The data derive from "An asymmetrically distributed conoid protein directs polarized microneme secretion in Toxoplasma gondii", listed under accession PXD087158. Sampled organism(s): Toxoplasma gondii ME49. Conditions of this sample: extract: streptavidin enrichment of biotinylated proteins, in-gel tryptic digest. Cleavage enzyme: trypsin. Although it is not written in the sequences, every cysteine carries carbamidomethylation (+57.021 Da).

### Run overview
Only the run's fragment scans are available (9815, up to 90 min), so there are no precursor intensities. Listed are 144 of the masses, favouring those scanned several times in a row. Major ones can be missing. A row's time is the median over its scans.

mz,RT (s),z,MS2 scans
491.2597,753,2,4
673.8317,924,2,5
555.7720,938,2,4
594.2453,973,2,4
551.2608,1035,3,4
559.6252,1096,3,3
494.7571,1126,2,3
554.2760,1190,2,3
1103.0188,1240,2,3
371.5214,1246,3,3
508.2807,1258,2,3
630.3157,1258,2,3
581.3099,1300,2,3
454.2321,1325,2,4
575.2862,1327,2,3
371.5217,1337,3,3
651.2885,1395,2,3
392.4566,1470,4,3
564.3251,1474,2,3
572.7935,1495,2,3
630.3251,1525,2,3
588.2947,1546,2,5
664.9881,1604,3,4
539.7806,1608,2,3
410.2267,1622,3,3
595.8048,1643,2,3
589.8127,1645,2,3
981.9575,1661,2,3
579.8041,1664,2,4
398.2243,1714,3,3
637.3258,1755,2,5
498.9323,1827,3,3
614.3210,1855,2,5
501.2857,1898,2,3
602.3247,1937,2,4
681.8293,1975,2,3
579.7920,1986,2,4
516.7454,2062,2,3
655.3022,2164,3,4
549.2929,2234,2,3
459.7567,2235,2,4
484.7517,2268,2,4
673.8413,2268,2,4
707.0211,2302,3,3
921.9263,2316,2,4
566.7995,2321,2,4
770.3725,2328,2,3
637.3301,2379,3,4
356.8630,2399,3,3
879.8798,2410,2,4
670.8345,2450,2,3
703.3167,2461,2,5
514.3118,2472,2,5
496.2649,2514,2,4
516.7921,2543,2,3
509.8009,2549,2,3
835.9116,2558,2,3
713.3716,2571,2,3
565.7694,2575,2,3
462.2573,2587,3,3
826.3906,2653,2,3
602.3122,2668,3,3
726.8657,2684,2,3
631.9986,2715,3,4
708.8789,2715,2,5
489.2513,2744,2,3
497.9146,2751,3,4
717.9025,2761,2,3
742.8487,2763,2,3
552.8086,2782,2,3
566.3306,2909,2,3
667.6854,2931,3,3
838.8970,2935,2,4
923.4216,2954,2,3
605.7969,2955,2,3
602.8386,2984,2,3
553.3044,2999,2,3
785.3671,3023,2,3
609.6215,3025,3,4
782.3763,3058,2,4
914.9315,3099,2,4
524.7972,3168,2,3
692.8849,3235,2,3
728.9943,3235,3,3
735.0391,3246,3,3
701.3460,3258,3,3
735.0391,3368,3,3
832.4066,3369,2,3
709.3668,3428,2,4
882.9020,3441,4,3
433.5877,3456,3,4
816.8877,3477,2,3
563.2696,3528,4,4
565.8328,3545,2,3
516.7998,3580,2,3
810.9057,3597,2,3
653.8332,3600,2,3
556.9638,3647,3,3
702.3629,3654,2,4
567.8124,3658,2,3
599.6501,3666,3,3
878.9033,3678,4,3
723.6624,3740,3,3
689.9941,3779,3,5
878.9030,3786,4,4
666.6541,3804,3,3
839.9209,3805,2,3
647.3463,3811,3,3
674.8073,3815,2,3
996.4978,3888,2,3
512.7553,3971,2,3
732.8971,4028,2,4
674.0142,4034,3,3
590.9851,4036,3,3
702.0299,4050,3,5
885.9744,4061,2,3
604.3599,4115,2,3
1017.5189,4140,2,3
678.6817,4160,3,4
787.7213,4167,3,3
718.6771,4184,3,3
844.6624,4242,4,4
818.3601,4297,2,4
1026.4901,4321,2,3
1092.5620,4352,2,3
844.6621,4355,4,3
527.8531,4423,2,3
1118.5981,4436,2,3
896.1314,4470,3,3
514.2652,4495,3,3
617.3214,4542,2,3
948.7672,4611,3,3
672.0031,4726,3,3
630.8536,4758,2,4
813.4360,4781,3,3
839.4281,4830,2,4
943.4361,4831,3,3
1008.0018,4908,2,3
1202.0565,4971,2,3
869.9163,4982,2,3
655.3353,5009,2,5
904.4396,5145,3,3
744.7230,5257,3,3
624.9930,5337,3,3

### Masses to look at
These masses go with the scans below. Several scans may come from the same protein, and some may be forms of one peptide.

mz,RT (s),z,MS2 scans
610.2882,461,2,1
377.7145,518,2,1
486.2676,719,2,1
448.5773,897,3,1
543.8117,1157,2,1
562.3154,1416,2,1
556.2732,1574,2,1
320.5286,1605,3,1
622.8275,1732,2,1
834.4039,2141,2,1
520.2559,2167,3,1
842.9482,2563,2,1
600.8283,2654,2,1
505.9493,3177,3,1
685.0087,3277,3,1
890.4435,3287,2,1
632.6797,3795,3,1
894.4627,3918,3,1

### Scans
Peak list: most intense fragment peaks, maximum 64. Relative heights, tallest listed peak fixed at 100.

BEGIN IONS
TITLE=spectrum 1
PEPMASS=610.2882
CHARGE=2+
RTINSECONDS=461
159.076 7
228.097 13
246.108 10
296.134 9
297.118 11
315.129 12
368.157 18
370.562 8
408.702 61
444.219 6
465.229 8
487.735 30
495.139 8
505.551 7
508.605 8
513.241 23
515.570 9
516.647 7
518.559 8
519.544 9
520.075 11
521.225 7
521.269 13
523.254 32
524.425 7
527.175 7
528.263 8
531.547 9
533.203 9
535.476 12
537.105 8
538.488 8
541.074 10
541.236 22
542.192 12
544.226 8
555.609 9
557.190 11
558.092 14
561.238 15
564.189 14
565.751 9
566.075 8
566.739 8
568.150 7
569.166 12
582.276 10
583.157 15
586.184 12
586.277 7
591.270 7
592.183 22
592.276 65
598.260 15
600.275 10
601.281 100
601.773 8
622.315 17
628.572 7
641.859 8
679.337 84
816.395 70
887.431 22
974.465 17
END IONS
Labelled peaks:
m/z 521.27: y(5)+
m/z 622.32: y(6)+
m/z 679.34: y(7)+
m/z 816.40: y(8)+
m/z 408.70: y(8)++
m/z 887.43: y(9)+
m/z 444.22: y(9)++
m/z 974.47: y(10)+
m/z 487.74: y(10)++
m/z 523.25: y(11)++
m/z 246.11: b(3)+
m/z 541.24: b(6)+
m/z 598.26: b(7)+
m/z 228.10: b(3)-H2O+
m/z 315.13: b(4)-H2O+
m/z 513.24: a(6)+
m/z 601.28: parent-H2O++
m/z 601.77: parent-NH3++
m/z 159.08: internal-SA
m/z 296.13: internal-SAH
Ranking: {"SSASAHGTTSASR": "99%"}
Protein: RNA binding protein, putative (TGME49_203540, S8GNG2)

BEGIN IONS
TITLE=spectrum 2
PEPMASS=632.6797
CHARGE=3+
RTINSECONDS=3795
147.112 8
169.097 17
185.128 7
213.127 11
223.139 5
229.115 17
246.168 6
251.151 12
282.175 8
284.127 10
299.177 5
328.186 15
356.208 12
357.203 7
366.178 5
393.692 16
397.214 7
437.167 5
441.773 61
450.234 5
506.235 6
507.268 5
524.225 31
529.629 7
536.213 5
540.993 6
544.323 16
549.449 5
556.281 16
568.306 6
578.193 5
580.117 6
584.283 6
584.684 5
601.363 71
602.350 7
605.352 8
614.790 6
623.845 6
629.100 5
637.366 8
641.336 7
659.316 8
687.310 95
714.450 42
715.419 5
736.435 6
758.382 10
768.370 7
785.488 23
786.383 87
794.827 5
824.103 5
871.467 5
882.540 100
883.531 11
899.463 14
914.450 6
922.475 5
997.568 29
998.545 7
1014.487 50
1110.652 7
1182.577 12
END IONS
Labelled peaks:
m/z 147.11: y(1)+
m/z 601.36: y(6)+
m/z 714.45: y(7)+
m/z 785.49: y(8)+
m/z 882.54: y(9)+
m/z 441.77: y(9)++
m/z 997.57: y(10)+
m/z 1110.65: y(11)+
m/z 251.15: b(2)+
m/z 366.18: b(3)+
m/z 687.31: b(6)+
m/z 786.38: b(7)+
m/z 393.69: b(7)++
m/z 899.46: b(8)+
m/z 450.23: b(8)++
m/z 1014.49: b(9)+
m/z 1182.58: b(11)+
m/z 871.47: y(17)-NH3++
m/z 506.24: b(5)-H2O+
m/z 768.37: b(7)-H2O+
m/z 659.32: a(6)+
m/z 758.38: a(7)+
m/z 169.10: internal-PA
m/z 185.13: internal-AL
m/z 328.19: internal-VLD
m/z 437.17: internal-DSAY
Ranking: {"HLDSAYVLDPALGGLQVK": "99%"}
Protein: RNA binding protein, putative (TGME49_203540, S8GNG2)

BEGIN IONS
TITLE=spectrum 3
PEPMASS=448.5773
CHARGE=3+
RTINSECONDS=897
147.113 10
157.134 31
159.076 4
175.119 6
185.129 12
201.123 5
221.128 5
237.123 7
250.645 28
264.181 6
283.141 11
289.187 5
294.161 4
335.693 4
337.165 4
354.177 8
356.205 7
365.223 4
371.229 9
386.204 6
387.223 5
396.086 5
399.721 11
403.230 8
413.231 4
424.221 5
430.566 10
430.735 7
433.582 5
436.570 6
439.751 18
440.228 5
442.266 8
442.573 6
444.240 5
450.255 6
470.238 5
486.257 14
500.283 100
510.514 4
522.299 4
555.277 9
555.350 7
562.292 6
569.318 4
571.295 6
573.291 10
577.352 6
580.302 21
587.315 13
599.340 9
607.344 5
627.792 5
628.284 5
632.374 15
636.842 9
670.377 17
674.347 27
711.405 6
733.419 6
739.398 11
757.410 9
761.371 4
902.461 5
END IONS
Labelled peaks:
m/z 147.11: y(1)+
m/z 289.19: y(3)+
m/z 403.23: y(4)+
m/z 500.28: y(5)+
m/z 250.65: y(5)++
m/z 587.32: y(6)+
m/z 294.16: y(6)++
m/z 674.35: y(7)+
m/z 902.46: y(9)+
m/z 580.30: y(11)++
m/z 636.84: y(12)++
m/z 185.13: b(2)+
m/z 442.27: b(4)+
m/z 555.35: b(5)+
m/z 670.38: b(6)+
m/z 335.69: b(6)++
m/z 757.41: b(7)+
m/z 201.12: y(2)-NH3+
m/z 386.20: y(4)-NH3+
m/z 571.30: y(11)-H2O++
m/z 739.40: b(7)-H2O+
m/z 555.28: b(11)-NH3++
m/z 157.13: a(2)+
m/z 442.57: parent-H2O+++
m/z 283.14: internal-PNA
m/z 354.18: internal-PNAA
m/z 371.23: internal-LKE
m/z 486.26: internal-KELD
Ranking: {"ALKELDSSPNAAK": "99%"}
Protein: ATPase, AAA family protein (TGME49_234420, A0A125YNK2)

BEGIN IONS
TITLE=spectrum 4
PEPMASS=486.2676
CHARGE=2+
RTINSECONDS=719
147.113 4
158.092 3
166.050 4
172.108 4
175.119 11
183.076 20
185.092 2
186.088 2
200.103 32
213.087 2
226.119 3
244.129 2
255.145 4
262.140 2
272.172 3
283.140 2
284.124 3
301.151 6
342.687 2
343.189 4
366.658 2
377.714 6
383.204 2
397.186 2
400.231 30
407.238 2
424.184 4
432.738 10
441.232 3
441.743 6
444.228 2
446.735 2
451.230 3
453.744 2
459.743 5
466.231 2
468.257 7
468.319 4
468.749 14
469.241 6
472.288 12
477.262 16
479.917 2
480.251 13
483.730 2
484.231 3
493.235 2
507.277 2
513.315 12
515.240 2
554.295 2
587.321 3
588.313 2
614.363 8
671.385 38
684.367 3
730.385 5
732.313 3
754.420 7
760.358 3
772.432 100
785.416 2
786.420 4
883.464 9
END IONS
Labelled peaks:
m/z 175.12: y(1)+
m/z 400.23: y(3)+
m/z 513.32: y(4)+
m/z 614.36: y(5)+
m/z 671.39: y(6)+
m/z 772.43: y(7)+
m/z 200.10: b(2)+
m/z 301.15: b(3)+
m/z 158.09: y(1)-NH3+
m/z 383.20: y(3)-NH3+
m/z 754.42: y(7)-H2O+
m/z 377.71: y(7)-H2O++
m/z 883.46: y(8)-NH3+
m/z 441.74: y(8)-H2O++
m/z 183.08: b(2)-NH3+
m/z 283.14: b(3)-H2O+
m/z 284.12: b(3)-NH3+
m/z 554.30: b(6)-H2O+
m/z 172.11: a(2)+
m/z 477.26: parent-H2O++
m/z 226.12: internal-PQ
Ranking: {"AQTGTLPQR": "98%"}
Protein: RNA binding protein, putative (TGME49_203540, S8GNG2)

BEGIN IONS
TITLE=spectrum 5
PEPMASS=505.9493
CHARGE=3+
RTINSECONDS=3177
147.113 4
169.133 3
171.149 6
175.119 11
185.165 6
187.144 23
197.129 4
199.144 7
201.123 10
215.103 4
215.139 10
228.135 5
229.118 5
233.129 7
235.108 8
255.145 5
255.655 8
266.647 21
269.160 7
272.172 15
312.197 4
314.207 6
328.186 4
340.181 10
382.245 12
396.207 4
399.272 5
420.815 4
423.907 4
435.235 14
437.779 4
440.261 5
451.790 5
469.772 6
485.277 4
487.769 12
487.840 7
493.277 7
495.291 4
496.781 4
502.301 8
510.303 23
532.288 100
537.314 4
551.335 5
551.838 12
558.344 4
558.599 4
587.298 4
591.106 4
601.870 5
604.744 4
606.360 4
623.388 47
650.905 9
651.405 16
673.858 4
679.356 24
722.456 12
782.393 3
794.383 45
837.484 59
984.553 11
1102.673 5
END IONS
Labelled peaks:
m/z 175.12: y(1)+
m/z 272.17: y(2)+
m/z 435.24: y(3)+
m/z 532.29: y(4)+
m/z 266.65: y(4)++
m/z 679.36: y(5)+
m/z 340.18: y(5)++
m/z 794.38: y(6)+
m/z 382.25: b(4)+
m/z 510.30: b(5)+
m/z 255.66: b(5)++
m/z 623.39: b(6)+
m/z 312.20: b(6)++
m/z 722.46: b(7)+
m/z 837.48: b(8)+
m/z 984.55: b(9)+
m/z 255.15: y(2)-NH3+
m/z 493.28: b(5)-NH3+
m/z 606.36: b(6)-NH3+
m/z 169.13: internal-PV-CO
m/z 197.13: internal-PV
m/z 215.10: internal-VD
m/z 228.14: internal-VQ
m/z 328.19: internal-LVD
Ranking: {"KGPVQLVDFPYPR": "99%"}
Protein: TTF-type domain-containing protein (TGME49_269420, S8GIP9)

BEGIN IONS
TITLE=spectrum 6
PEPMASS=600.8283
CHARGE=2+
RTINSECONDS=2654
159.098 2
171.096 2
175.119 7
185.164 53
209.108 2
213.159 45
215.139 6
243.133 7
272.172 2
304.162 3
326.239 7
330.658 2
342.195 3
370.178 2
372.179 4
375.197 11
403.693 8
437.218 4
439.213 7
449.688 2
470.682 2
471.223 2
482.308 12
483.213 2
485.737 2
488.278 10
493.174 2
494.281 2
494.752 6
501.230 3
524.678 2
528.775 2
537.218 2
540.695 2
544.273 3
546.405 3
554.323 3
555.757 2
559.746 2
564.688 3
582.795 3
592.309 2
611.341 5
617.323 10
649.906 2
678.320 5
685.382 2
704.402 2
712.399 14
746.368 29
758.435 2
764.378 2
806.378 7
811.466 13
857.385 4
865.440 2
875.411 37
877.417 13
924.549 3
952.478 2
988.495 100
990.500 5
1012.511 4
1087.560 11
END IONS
Labelled peaks:
m/z 175.12: y(1)+
m/z 304.16: y(2)+
m/z 375.20: y(3)+
m/z 488.28: y(4)+
m/z 617.32: y(5)+
m/z 746.37: y(6)+
m/z 875.41: y(7)+
m/z 988.50: y(8)+
m/z 494.75: y(8)++
m/z 1087.56: y(9)+
m/z 213.16: b(2)+
m/z 326.24: b(3)+
m/z 185.16: a(2)+
m/z 592.31: parent-NH3++
m/z 215.14: internal-LE-CO
m/z 243.13: internal-LE
Ranking: {"IVLEEELAER": "99%"}
Protein: ATPase, AAA family protein (TGME49_234420, A0A125YNK2)

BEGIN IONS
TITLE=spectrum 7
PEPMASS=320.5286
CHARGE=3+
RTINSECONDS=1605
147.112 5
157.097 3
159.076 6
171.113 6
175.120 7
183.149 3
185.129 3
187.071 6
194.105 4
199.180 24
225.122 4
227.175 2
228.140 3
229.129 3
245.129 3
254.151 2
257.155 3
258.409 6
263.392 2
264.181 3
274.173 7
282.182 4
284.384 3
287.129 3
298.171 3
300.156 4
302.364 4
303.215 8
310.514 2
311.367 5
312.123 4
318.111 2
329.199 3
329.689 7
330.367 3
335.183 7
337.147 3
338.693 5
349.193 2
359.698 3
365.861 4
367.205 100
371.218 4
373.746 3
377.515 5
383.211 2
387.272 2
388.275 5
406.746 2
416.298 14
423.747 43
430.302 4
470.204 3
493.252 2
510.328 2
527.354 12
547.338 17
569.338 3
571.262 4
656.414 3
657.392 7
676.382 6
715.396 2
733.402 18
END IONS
Labelled peaks:
m/z 175.12: y(1)+
m/z 303.22: y(2)+
m/z 416.30: y(3)+
m/z 547.34: y(4)+
m/z 274.17: y(4)++
m/z 676.38: y(5)+
m/z 338.69: y(5)++
m/z 733.40: y(6)+
m/z 367.21: y(6)++
m/z 423.75: y(7)++
m/z 227.18: b(2)+
m/z 329.69: y(5)-H2O++
m/z 715.40: y(6)-H2O+
m/z 199.18: a(2)+
m/z 159.08: internal-GE-CO
m/z 171.11: internal-IG
m/z 187.07: internal-GE
m/z 300.16: internal-IGE
m/z 318.11: internal-GEM
Ranking: {"LIGEMLKR": "99%"}
Protein: Tetratricopeptide repeat-containing protein (TGME49_255340, A0A125YQ18)

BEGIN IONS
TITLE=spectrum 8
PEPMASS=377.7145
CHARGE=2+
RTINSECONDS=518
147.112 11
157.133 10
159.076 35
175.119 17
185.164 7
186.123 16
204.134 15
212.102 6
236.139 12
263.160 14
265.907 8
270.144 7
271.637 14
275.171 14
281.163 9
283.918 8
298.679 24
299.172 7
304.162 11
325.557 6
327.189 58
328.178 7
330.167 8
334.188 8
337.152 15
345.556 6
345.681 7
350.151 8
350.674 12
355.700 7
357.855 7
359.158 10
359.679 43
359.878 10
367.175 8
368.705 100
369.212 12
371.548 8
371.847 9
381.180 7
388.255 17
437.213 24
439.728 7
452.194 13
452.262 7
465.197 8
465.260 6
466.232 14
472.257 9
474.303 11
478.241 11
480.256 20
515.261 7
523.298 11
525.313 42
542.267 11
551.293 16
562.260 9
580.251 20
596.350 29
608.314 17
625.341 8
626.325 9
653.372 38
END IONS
Labelled peaks:
m/z 147.11: y(1)+
m/z 204.13: y(2)+
m/z 275.17: y(3)+
m/z 388.26: y(4)+
m/z 525.31: y(5)+
m/z 263.16: y(5)++
m/z 596.35: y(6)+
m/z 298.68: y(6)++
m/z 653.37: y(7)+
m/z 327.19: y(7)++
m/z 159.08: b(2)+
m/z 367.18: b(4)+
m/z 480.26: b(5)+
m/z 551.29: b(6)+
m/z 608.31: b(7)+
m/z 186.12: y(2)-H2O+
m/z 212.10: b(3)-H2O+
m/z 452.26: a(5)+
m/z 523.30: a(6)+
m/z 368.71: parent-H2O++
Ranking: {"TGAHLAGK": "99%"}
Protein: ATPase, AAA family protein (TGME49_234420, A0A125YNK2)

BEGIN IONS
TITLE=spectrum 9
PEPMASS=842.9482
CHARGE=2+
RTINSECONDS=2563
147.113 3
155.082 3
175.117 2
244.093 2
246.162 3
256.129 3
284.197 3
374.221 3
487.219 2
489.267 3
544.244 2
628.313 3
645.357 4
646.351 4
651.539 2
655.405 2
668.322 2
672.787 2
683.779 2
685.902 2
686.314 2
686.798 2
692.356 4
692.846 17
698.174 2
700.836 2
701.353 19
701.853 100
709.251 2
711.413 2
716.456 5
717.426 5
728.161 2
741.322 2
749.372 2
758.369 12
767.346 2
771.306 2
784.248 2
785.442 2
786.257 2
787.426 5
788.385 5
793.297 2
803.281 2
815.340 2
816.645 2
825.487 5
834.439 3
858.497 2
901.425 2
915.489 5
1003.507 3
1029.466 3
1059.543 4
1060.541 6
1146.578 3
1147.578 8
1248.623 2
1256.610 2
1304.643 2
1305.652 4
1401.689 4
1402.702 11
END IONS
Labelled peaks:
m/z 147.11: y(1)+
m/z 489.27: y(4)+
m/z 645.36: y(6)+
m/z 787.43: y(8)+
m/z 915.49: y(10)+
m/z 1059.54: y(12)+
m/z 1146.58: y(13)+
m/z 1304.64: y(15)+
m/z 1401.69: y(16)+
m/z 701.35: y(16)++
m/z 284.20: b(3)+
m/z 834.44: parent-NH3++
m/z 256.13: internal-PGT
Ranking: {"LGLPGTSGSGAAAGVDQVK": "99%"}
Protein: RNA binding protein, putative (TGME49_203540, S8GNG2)

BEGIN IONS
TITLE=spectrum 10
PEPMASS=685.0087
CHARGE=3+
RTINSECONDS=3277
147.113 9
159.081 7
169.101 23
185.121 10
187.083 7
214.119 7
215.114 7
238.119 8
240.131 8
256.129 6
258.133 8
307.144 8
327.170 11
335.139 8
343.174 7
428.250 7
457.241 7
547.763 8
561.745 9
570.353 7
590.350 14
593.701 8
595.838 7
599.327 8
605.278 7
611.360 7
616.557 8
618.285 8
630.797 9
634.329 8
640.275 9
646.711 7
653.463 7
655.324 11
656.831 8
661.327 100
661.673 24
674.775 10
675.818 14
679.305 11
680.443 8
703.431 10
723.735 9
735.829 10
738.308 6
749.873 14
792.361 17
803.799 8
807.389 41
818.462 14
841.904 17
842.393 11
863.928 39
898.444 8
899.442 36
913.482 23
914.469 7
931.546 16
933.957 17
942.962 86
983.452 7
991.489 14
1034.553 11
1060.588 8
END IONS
Labelled peaks:
m/z 147.11: y(1)+
m/z 590.35: y(6)+
m/z 703.43: y(7)+
m/z 818.46: y(8)+
m/z 931.55: y(9)+
m/z 1060.59: y(10)+
m/z 599.33: y(11)++
m/z 749.87: y(14)++
m/z 807.39: y(15)++
m/z 863.93: y(16)++
m/z 899.44: y(17)++
m/z 942.96: y(18)++
m/z 991.49: y(19)++
m/z 661.33: y(19)+++
m/z 256.13: b(3)+
m/z 327.17: b(4)+
m/z 618.29: b(12)++
m/z 933.96: y(18)-H2O++
m/z 238.12: b(3)-H2O+
Ranking: {"APSALDGEDHEIDIASLTAK": "99%"}
Protein: RNA binding protein, putative (TGME49_203540, S8GNG2)

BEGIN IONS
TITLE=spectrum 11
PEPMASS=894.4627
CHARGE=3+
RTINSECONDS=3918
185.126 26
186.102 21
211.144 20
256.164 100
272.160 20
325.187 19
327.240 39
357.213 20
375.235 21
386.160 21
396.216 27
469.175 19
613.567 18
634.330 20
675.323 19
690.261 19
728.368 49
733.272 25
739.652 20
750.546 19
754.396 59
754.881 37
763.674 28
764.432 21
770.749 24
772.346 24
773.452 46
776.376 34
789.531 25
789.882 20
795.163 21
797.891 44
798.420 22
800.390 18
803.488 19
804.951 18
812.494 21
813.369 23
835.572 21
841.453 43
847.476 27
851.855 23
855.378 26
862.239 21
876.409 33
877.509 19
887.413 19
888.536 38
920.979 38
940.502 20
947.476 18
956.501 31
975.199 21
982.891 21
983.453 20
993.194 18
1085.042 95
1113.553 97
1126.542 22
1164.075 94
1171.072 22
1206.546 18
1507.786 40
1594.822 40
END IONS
Labelled peaks:
m/z 375.24: y(3)+
m/z 728.37: y(6)+
m/z 841.45: y(7)+
m/z 1507.79: y(13)+
m/z 754.40: y(13)++
m/z 1594.82: y(14)+
m/z 920.98: y(16)++
m/z 956.50: y(17)++
m/z 1085.04: y(19)++
m/z 1113.55: y(20)++
m/z 1164.08: y(21)++
m/z 185.13: b(2)+
m/z 256.16: b(3)+
m/z 272.16: internal-AVT
Ranking: {"LAAVTGPCAFVSPEQNVVLHTDLSR": "99%"}
Protein: TTF-type domain-containing protein (TGME49_269420, S8GIP9)

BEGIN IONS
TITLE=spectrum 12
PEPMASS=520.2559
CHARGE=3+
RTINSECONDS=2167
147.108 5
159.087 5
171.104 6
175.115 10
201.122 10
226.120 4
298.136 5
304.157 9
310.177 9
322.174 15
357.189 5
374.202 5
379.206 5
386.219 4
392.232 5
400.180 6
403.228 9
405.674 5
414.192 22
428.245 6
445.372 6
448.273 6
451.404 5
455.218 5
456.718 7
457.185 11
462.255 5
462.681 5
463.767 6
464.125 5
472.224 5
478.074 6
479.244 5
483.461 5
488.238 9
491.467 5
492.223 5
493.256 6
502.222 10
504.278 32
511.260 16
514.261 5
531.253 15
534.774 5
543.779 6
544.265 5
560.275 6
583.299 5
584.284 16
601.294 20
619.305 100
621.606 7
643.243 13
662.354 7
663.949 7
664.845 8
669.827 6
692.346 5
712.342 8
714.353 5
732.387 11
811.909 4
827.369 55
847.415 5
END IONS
Labelled peaks:
m/z 403.23: y(3)+
m/z 504.28: y(4)+
m/z 619.31: y(5)+
m/z 732.39: y(6)+
m/z 847.42: y(7)+
m/z 488.24: y(8)++
m/z 584.28: b(5)+
m/z 712.34: b(6)+
m/z 827.37: b(7)+
m/z 414.19: b(7)++
m/z 601.29: y(5)-H2O+
m/z 405.67: b(7)-NH3++
m/z 201.12: internal-TV
Ranking: {"LAHFDQDIDTVER": "99%"}
Protein: ATPase, AAA family protein (TGME49_234420, A0A125YNK2)

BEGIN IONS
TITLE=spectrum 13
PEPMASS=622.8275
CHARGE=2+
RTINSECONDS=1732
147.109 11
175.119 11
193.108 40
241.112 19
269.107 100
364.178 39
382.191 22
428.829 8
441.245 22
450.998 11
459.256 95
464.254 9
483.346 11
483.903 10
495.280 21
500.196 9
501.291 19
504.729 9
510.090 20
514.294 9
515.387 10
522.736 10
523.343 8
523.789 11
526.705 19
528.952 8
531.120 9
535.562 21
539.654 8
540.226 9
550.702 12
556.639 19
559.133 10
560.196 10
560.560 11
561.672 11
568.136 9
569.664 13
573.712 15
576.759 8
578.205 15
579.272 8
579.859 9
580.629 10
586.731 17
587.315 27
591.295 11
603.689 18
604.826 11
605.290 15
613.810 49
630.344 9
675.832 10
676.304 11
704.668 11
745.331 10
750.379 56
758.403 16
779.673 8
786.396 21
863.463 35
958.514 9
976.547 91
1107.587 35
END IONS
Labelled peaks:
m/z 459.26: y(5)+
m/z 587.32: y(7)+
m/z 750.38: y(8)+
m/z 863.46: y(9)+
m/z 976.55: y(10)+
m/z 1107.59: y(11)+
m/z 269.11: b(2)+
m/z 382.19: b(3)+
m/z 495.28: b(4)+
m/z 786.40: b(7)+
m/z 441.25: y(5)-H2O+
m/z 364.18: b(3)-H2O+
m/z 241.11: a(2)+
m/z 758.40: a(7)+
Ranking: {"HMLLYGAPGTGK": "99%"}
Protein: ATPase, AAA family protein (TGME49_234420, A0A125YNK2)

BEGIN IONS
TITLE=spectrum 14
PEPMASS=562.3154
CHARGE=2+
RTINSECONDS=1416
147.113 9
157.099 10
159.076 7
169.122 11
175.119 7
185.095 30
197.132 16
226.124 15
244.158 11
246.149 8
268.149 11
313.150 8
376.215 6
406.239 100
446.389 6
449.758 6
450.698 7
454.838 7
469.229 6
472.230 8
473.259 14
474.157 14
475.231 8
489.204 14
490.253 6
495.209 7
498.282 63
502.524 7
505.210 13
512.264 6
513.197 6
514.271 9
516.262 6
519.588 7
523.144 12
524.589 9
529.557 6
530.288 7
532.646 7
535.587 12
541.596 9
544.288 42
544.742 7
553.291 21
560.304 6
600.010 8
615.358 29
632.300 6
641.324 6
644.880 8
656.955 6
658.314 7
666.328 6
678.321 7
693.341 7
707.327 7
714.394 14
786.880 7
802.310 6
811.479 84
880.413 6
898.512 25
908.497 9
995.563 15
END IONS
Labelled peaks:
m/z 175.12: y(1)+
m/z 615.36: y(7)+
m/z 811.48: y(9)+
m/z 406.24: y(9)++
m/z 898.51: y(10)+
m/z 449.76: y(10)++
m/z 995.56: y(11)+
m/z 498.28: y(11)++
m/z 313.15: b(4)+
Ranking: {"GAPSPVAAGVAAR": "90%"}
Protein: NAD/NADP octopine/nopaline dehydrogenase, alpha-helical domain-containing protein (TGME49_290200, A0A125YGZ5)

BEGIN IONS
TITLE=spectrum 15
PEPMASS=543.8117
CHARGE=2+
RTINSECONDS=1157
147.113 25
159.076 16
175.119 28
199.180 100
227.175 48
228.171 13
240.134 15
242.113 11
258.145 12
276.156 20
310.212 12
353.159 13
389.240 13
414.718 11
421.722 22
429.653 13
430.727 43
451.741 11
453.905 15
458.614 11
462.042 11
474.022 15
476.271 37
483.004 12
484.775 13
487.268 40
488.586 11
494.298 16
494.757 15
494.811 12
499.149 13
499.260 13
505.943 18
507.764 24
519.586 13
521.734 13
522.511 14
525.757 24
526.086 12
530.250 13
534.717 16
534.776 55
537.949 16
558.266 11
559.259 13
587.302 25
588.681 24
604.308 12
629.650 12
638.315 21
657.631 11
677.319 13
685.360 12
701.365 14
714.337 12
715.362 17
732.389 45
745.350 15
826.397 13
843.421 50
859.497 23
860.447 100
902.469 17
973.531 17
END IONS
Labelled peaks:
m/z 147.11: y(1)+
m/z 276.16: y(2)+
m/z 389.24: y(3)+
m/z 476.27: y(4)+
m/z 732.39: y(6)+
m/z 860.45: y(7)+
m/z 430.73: y(7)++
m/z 973.53: y(8)+
m/z 487.27: y(8)++
m/z 227.18: b(2)+
m/z 258.15: y(2)-H2O+
m/z 587.30: y(5)-NH3+
m/z 715.36: y(6)-NH3+
m/z 843.42: y(7)-NH3+
m/z 421.72: y(7)-H2O++
m/z 199.18: a(2)+
Ranking: {"LLQQQSIEK": "99%"}
Protein: Tetratricopeptide repeat-containing protein (TGME49_255340, A0A125YQ18)

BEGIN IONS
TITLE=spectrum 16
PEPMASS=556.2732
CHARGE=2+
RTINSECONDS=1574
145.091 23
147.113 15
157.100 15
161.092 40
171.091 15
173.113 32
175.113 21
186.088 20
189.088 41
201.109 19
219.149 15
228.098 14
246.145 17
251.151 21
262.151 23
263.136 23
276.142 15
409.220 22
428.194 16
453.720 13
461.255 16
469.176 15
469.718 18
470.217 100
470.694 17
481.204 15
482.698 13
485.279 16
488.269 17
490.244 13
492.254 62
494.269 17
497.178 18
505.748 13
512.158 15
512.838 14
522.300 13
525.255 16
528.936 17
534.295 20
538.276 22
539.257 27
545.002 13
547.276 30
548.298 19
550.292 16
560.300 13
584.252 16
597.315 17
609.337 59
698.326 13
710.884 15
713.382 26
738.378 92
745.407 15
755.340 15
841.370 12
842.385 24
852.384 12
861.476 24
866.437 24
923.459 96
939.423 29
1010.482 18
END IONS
Labelled peaks:
m/z 262.15: y(2)+
m/z 409.22: y(3)+
m/z 522.30: y(4)+
m/z 609.34: y(5)+
m/z 738.38: y(6)+
m/z 866.44: y(7)+
m/z 923.46: y(8)+
m/z 1010.48: y(9)+
m/z 505.75: y(9)++
m/z 189.09: b(2)+
m/z 453.72: y(8)-NH3++
m/z 228.10: b(3)-H2O+
m/z 161.09: a(2)+
Ranking: {"TSGQESLFSR": "99%"}
Protein: RNA binding protein, putative (TGME49_203540, S8GNG2)

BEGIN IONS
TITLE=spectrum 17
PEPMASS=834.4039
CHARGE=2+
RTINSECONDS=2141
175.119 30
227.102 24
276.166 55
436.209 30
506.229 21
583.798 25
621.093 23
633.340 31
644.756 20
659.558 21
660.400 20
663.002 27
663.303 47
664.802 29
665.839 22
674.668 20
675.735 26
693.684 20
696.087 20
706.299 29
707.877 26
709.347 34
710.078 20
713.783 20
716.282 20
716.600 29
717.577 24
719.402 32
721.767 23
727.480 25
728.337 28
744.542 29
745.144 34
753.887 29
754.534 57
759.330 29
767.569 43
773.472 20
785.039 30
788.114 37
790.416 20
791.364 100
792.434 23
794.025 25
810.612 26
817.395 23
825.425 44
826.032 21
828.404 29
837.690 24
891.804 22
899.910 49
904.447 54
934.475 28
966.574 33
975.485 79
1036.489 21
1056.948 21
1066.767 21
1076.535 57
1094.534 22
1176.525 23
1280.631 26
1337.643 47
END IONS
Labelled peaks:
m/z 175.12: y(1)+
m/z 276.17: y(2)+
m/z 663.30: y(7)+
m/z 791.36: y(9)+
m/z 904.45: y(10)+
m/z 975.49: y(11)+
m/z 1076.54: y(12)+
m/z 1280.63: y(14)+
m/z 1337.64: y(15)+
Ranking: {"AASTGGFTALGASGAGDTR": "99%"}
Protein: Transmembrane protein (TGME49_285500, S8FBQ7)

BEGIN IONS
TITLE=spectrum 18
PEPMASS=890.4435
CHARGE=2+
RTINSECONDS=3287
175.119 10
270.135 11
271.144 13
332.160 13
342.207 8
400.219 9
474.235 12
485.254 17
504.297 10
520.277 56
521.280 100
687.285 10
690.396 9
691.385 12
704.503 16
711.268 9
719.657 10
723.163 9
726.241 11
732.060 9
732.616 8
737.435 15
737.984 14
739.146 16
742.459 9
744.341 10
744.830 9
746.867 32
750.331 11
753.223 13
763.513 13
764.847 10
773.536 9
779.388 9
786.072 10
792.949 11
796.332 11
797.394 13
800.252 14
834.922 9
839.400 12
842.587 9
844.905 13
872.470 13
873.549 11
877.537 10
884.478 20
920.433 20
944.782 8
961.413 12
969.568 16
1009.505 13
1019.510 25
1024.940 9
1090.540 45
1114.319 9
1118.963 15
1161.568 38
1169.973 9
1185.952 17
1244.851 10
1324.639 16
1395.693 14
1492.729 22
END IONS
Labelled peaks:
m/z 175.12: y(1)+
m/z 920.43: y(8)+
m/z 1019.51: y(9)+
m/z 1090.54: y(10)+
m/z 1161.57: y(11)+
m/z 1324.64: y(12)+
m/z 1492.73: y(14)+
m/z 746.87: y(14)++
m/z 797.39: y(15)++
m/z 332.16: y(3)-NH3+
m/z 474.24: internal-PAYAA
Ranking: {"VSTPAYAAVEEEALSSR": "99%"}
Protein: TTF-type domain-containing protein (TGME49_269420, S8GIP9)

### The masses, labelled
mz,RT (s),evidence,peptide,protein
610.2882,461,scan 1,SSASAHGTTSASR,"RNA binding protein, putative (S8GNG2)"
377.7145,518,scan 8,TGAHLAGK,"ATPase, AAA family protein (A0A125YNK2)"
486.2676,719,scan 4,AQTGTLPQR,"RNA binding protein, putative (S8GNG2)"
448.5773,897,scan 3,ALKELDSSPNAAK,"ATPase, AAA family protein (A0A125YNK2)"
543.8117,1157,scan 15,LLQQQSIEK,Tetratricopeptide repeat-containing protein (A0A125YQ18)
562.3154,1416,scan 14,GAPSPVAAGVAAR,"NAD/NADP octopine/nopaline dehydrogenase, alpha-helical domain-containing protein (A0A125YGZ5)"
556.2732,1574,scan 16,TSGQESLFSR,"RNA binding protein, putative (S8GNG2)"
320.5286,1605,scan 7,LIGEMLKR,Tetratricopeptide repeat-containing protein (A0A125YQ18)
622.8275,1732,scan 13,HMLLYGAPGTGK,"ATPase, AAA family protein (A0A125YNK2)"
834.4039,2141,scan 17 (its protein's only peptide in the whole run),AASTGGFTALGASGAGDTR,Transmembrane protein (S8FBQ7) (rests on one peptide)
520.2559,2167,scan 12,LAHFDQDIDTVER,"ATPase, AAA family protein (A0A125YNK2)"
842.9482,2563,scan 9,LGLPGTSGSGAAAGVDQVK,"RNA binding protein, putative (S8GNG2)"
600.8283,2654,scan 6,IVLEEELAER,"ATPase, AAA family protein (A0A125YNK2)"
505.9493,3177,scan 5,KGPVQLVDFPYPR,TTF-type domain-containing protein (S8GIP9)
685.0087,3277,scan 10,APSALDGEDHEIDIASLTAK,"RNA binding protein, putative (S8GNG2)"
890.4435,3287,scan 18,VSTPAYAAVEEEALSSR,TTF-type domain-containing protein (S8GIP9)
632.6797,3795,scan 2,HLDSAYVLDPALGGLQVK,"RNA binding protein, putative (S8GNG2)"
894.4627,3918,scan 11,LAAVTGPCAFVSPEQNVVLHTDLSR,TTF-type domain-containing protein (S8GIP9)

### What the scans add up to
- Scans 1, 2, 4, 9, 10 and 16: 6 peptides of RNA binding protein, putative (TGME49_203540, S8GNG2). These scans cover residues 160-177, 186-204, 301-313, 548-567, 734-743 and 762-770 of its 1127 residues.
- Scans 3, 6, 8, 12 and 13: 5 peptides of ATPase, AAA family protein (TGME49_234420, A0A125YNK2). These scans cover residues 47-59, 263-270, 313-322, 342-353 and 558-570 of its 588 residues.
- Scans 5, 11 and 18: 3 peptides of TTF-type domain-containing protein (TGME49_269420, S8GIP9). These scans cover residues 32-73 and 600-612 of its 740 residues.
- Scans 7 and 15: 2 peptides of Tetratricopeptide repeat-containing protein (TGME49_255340, A0A125YQ18). These scans cover residues 77-84 and 1040-1048 of its 1697 residues.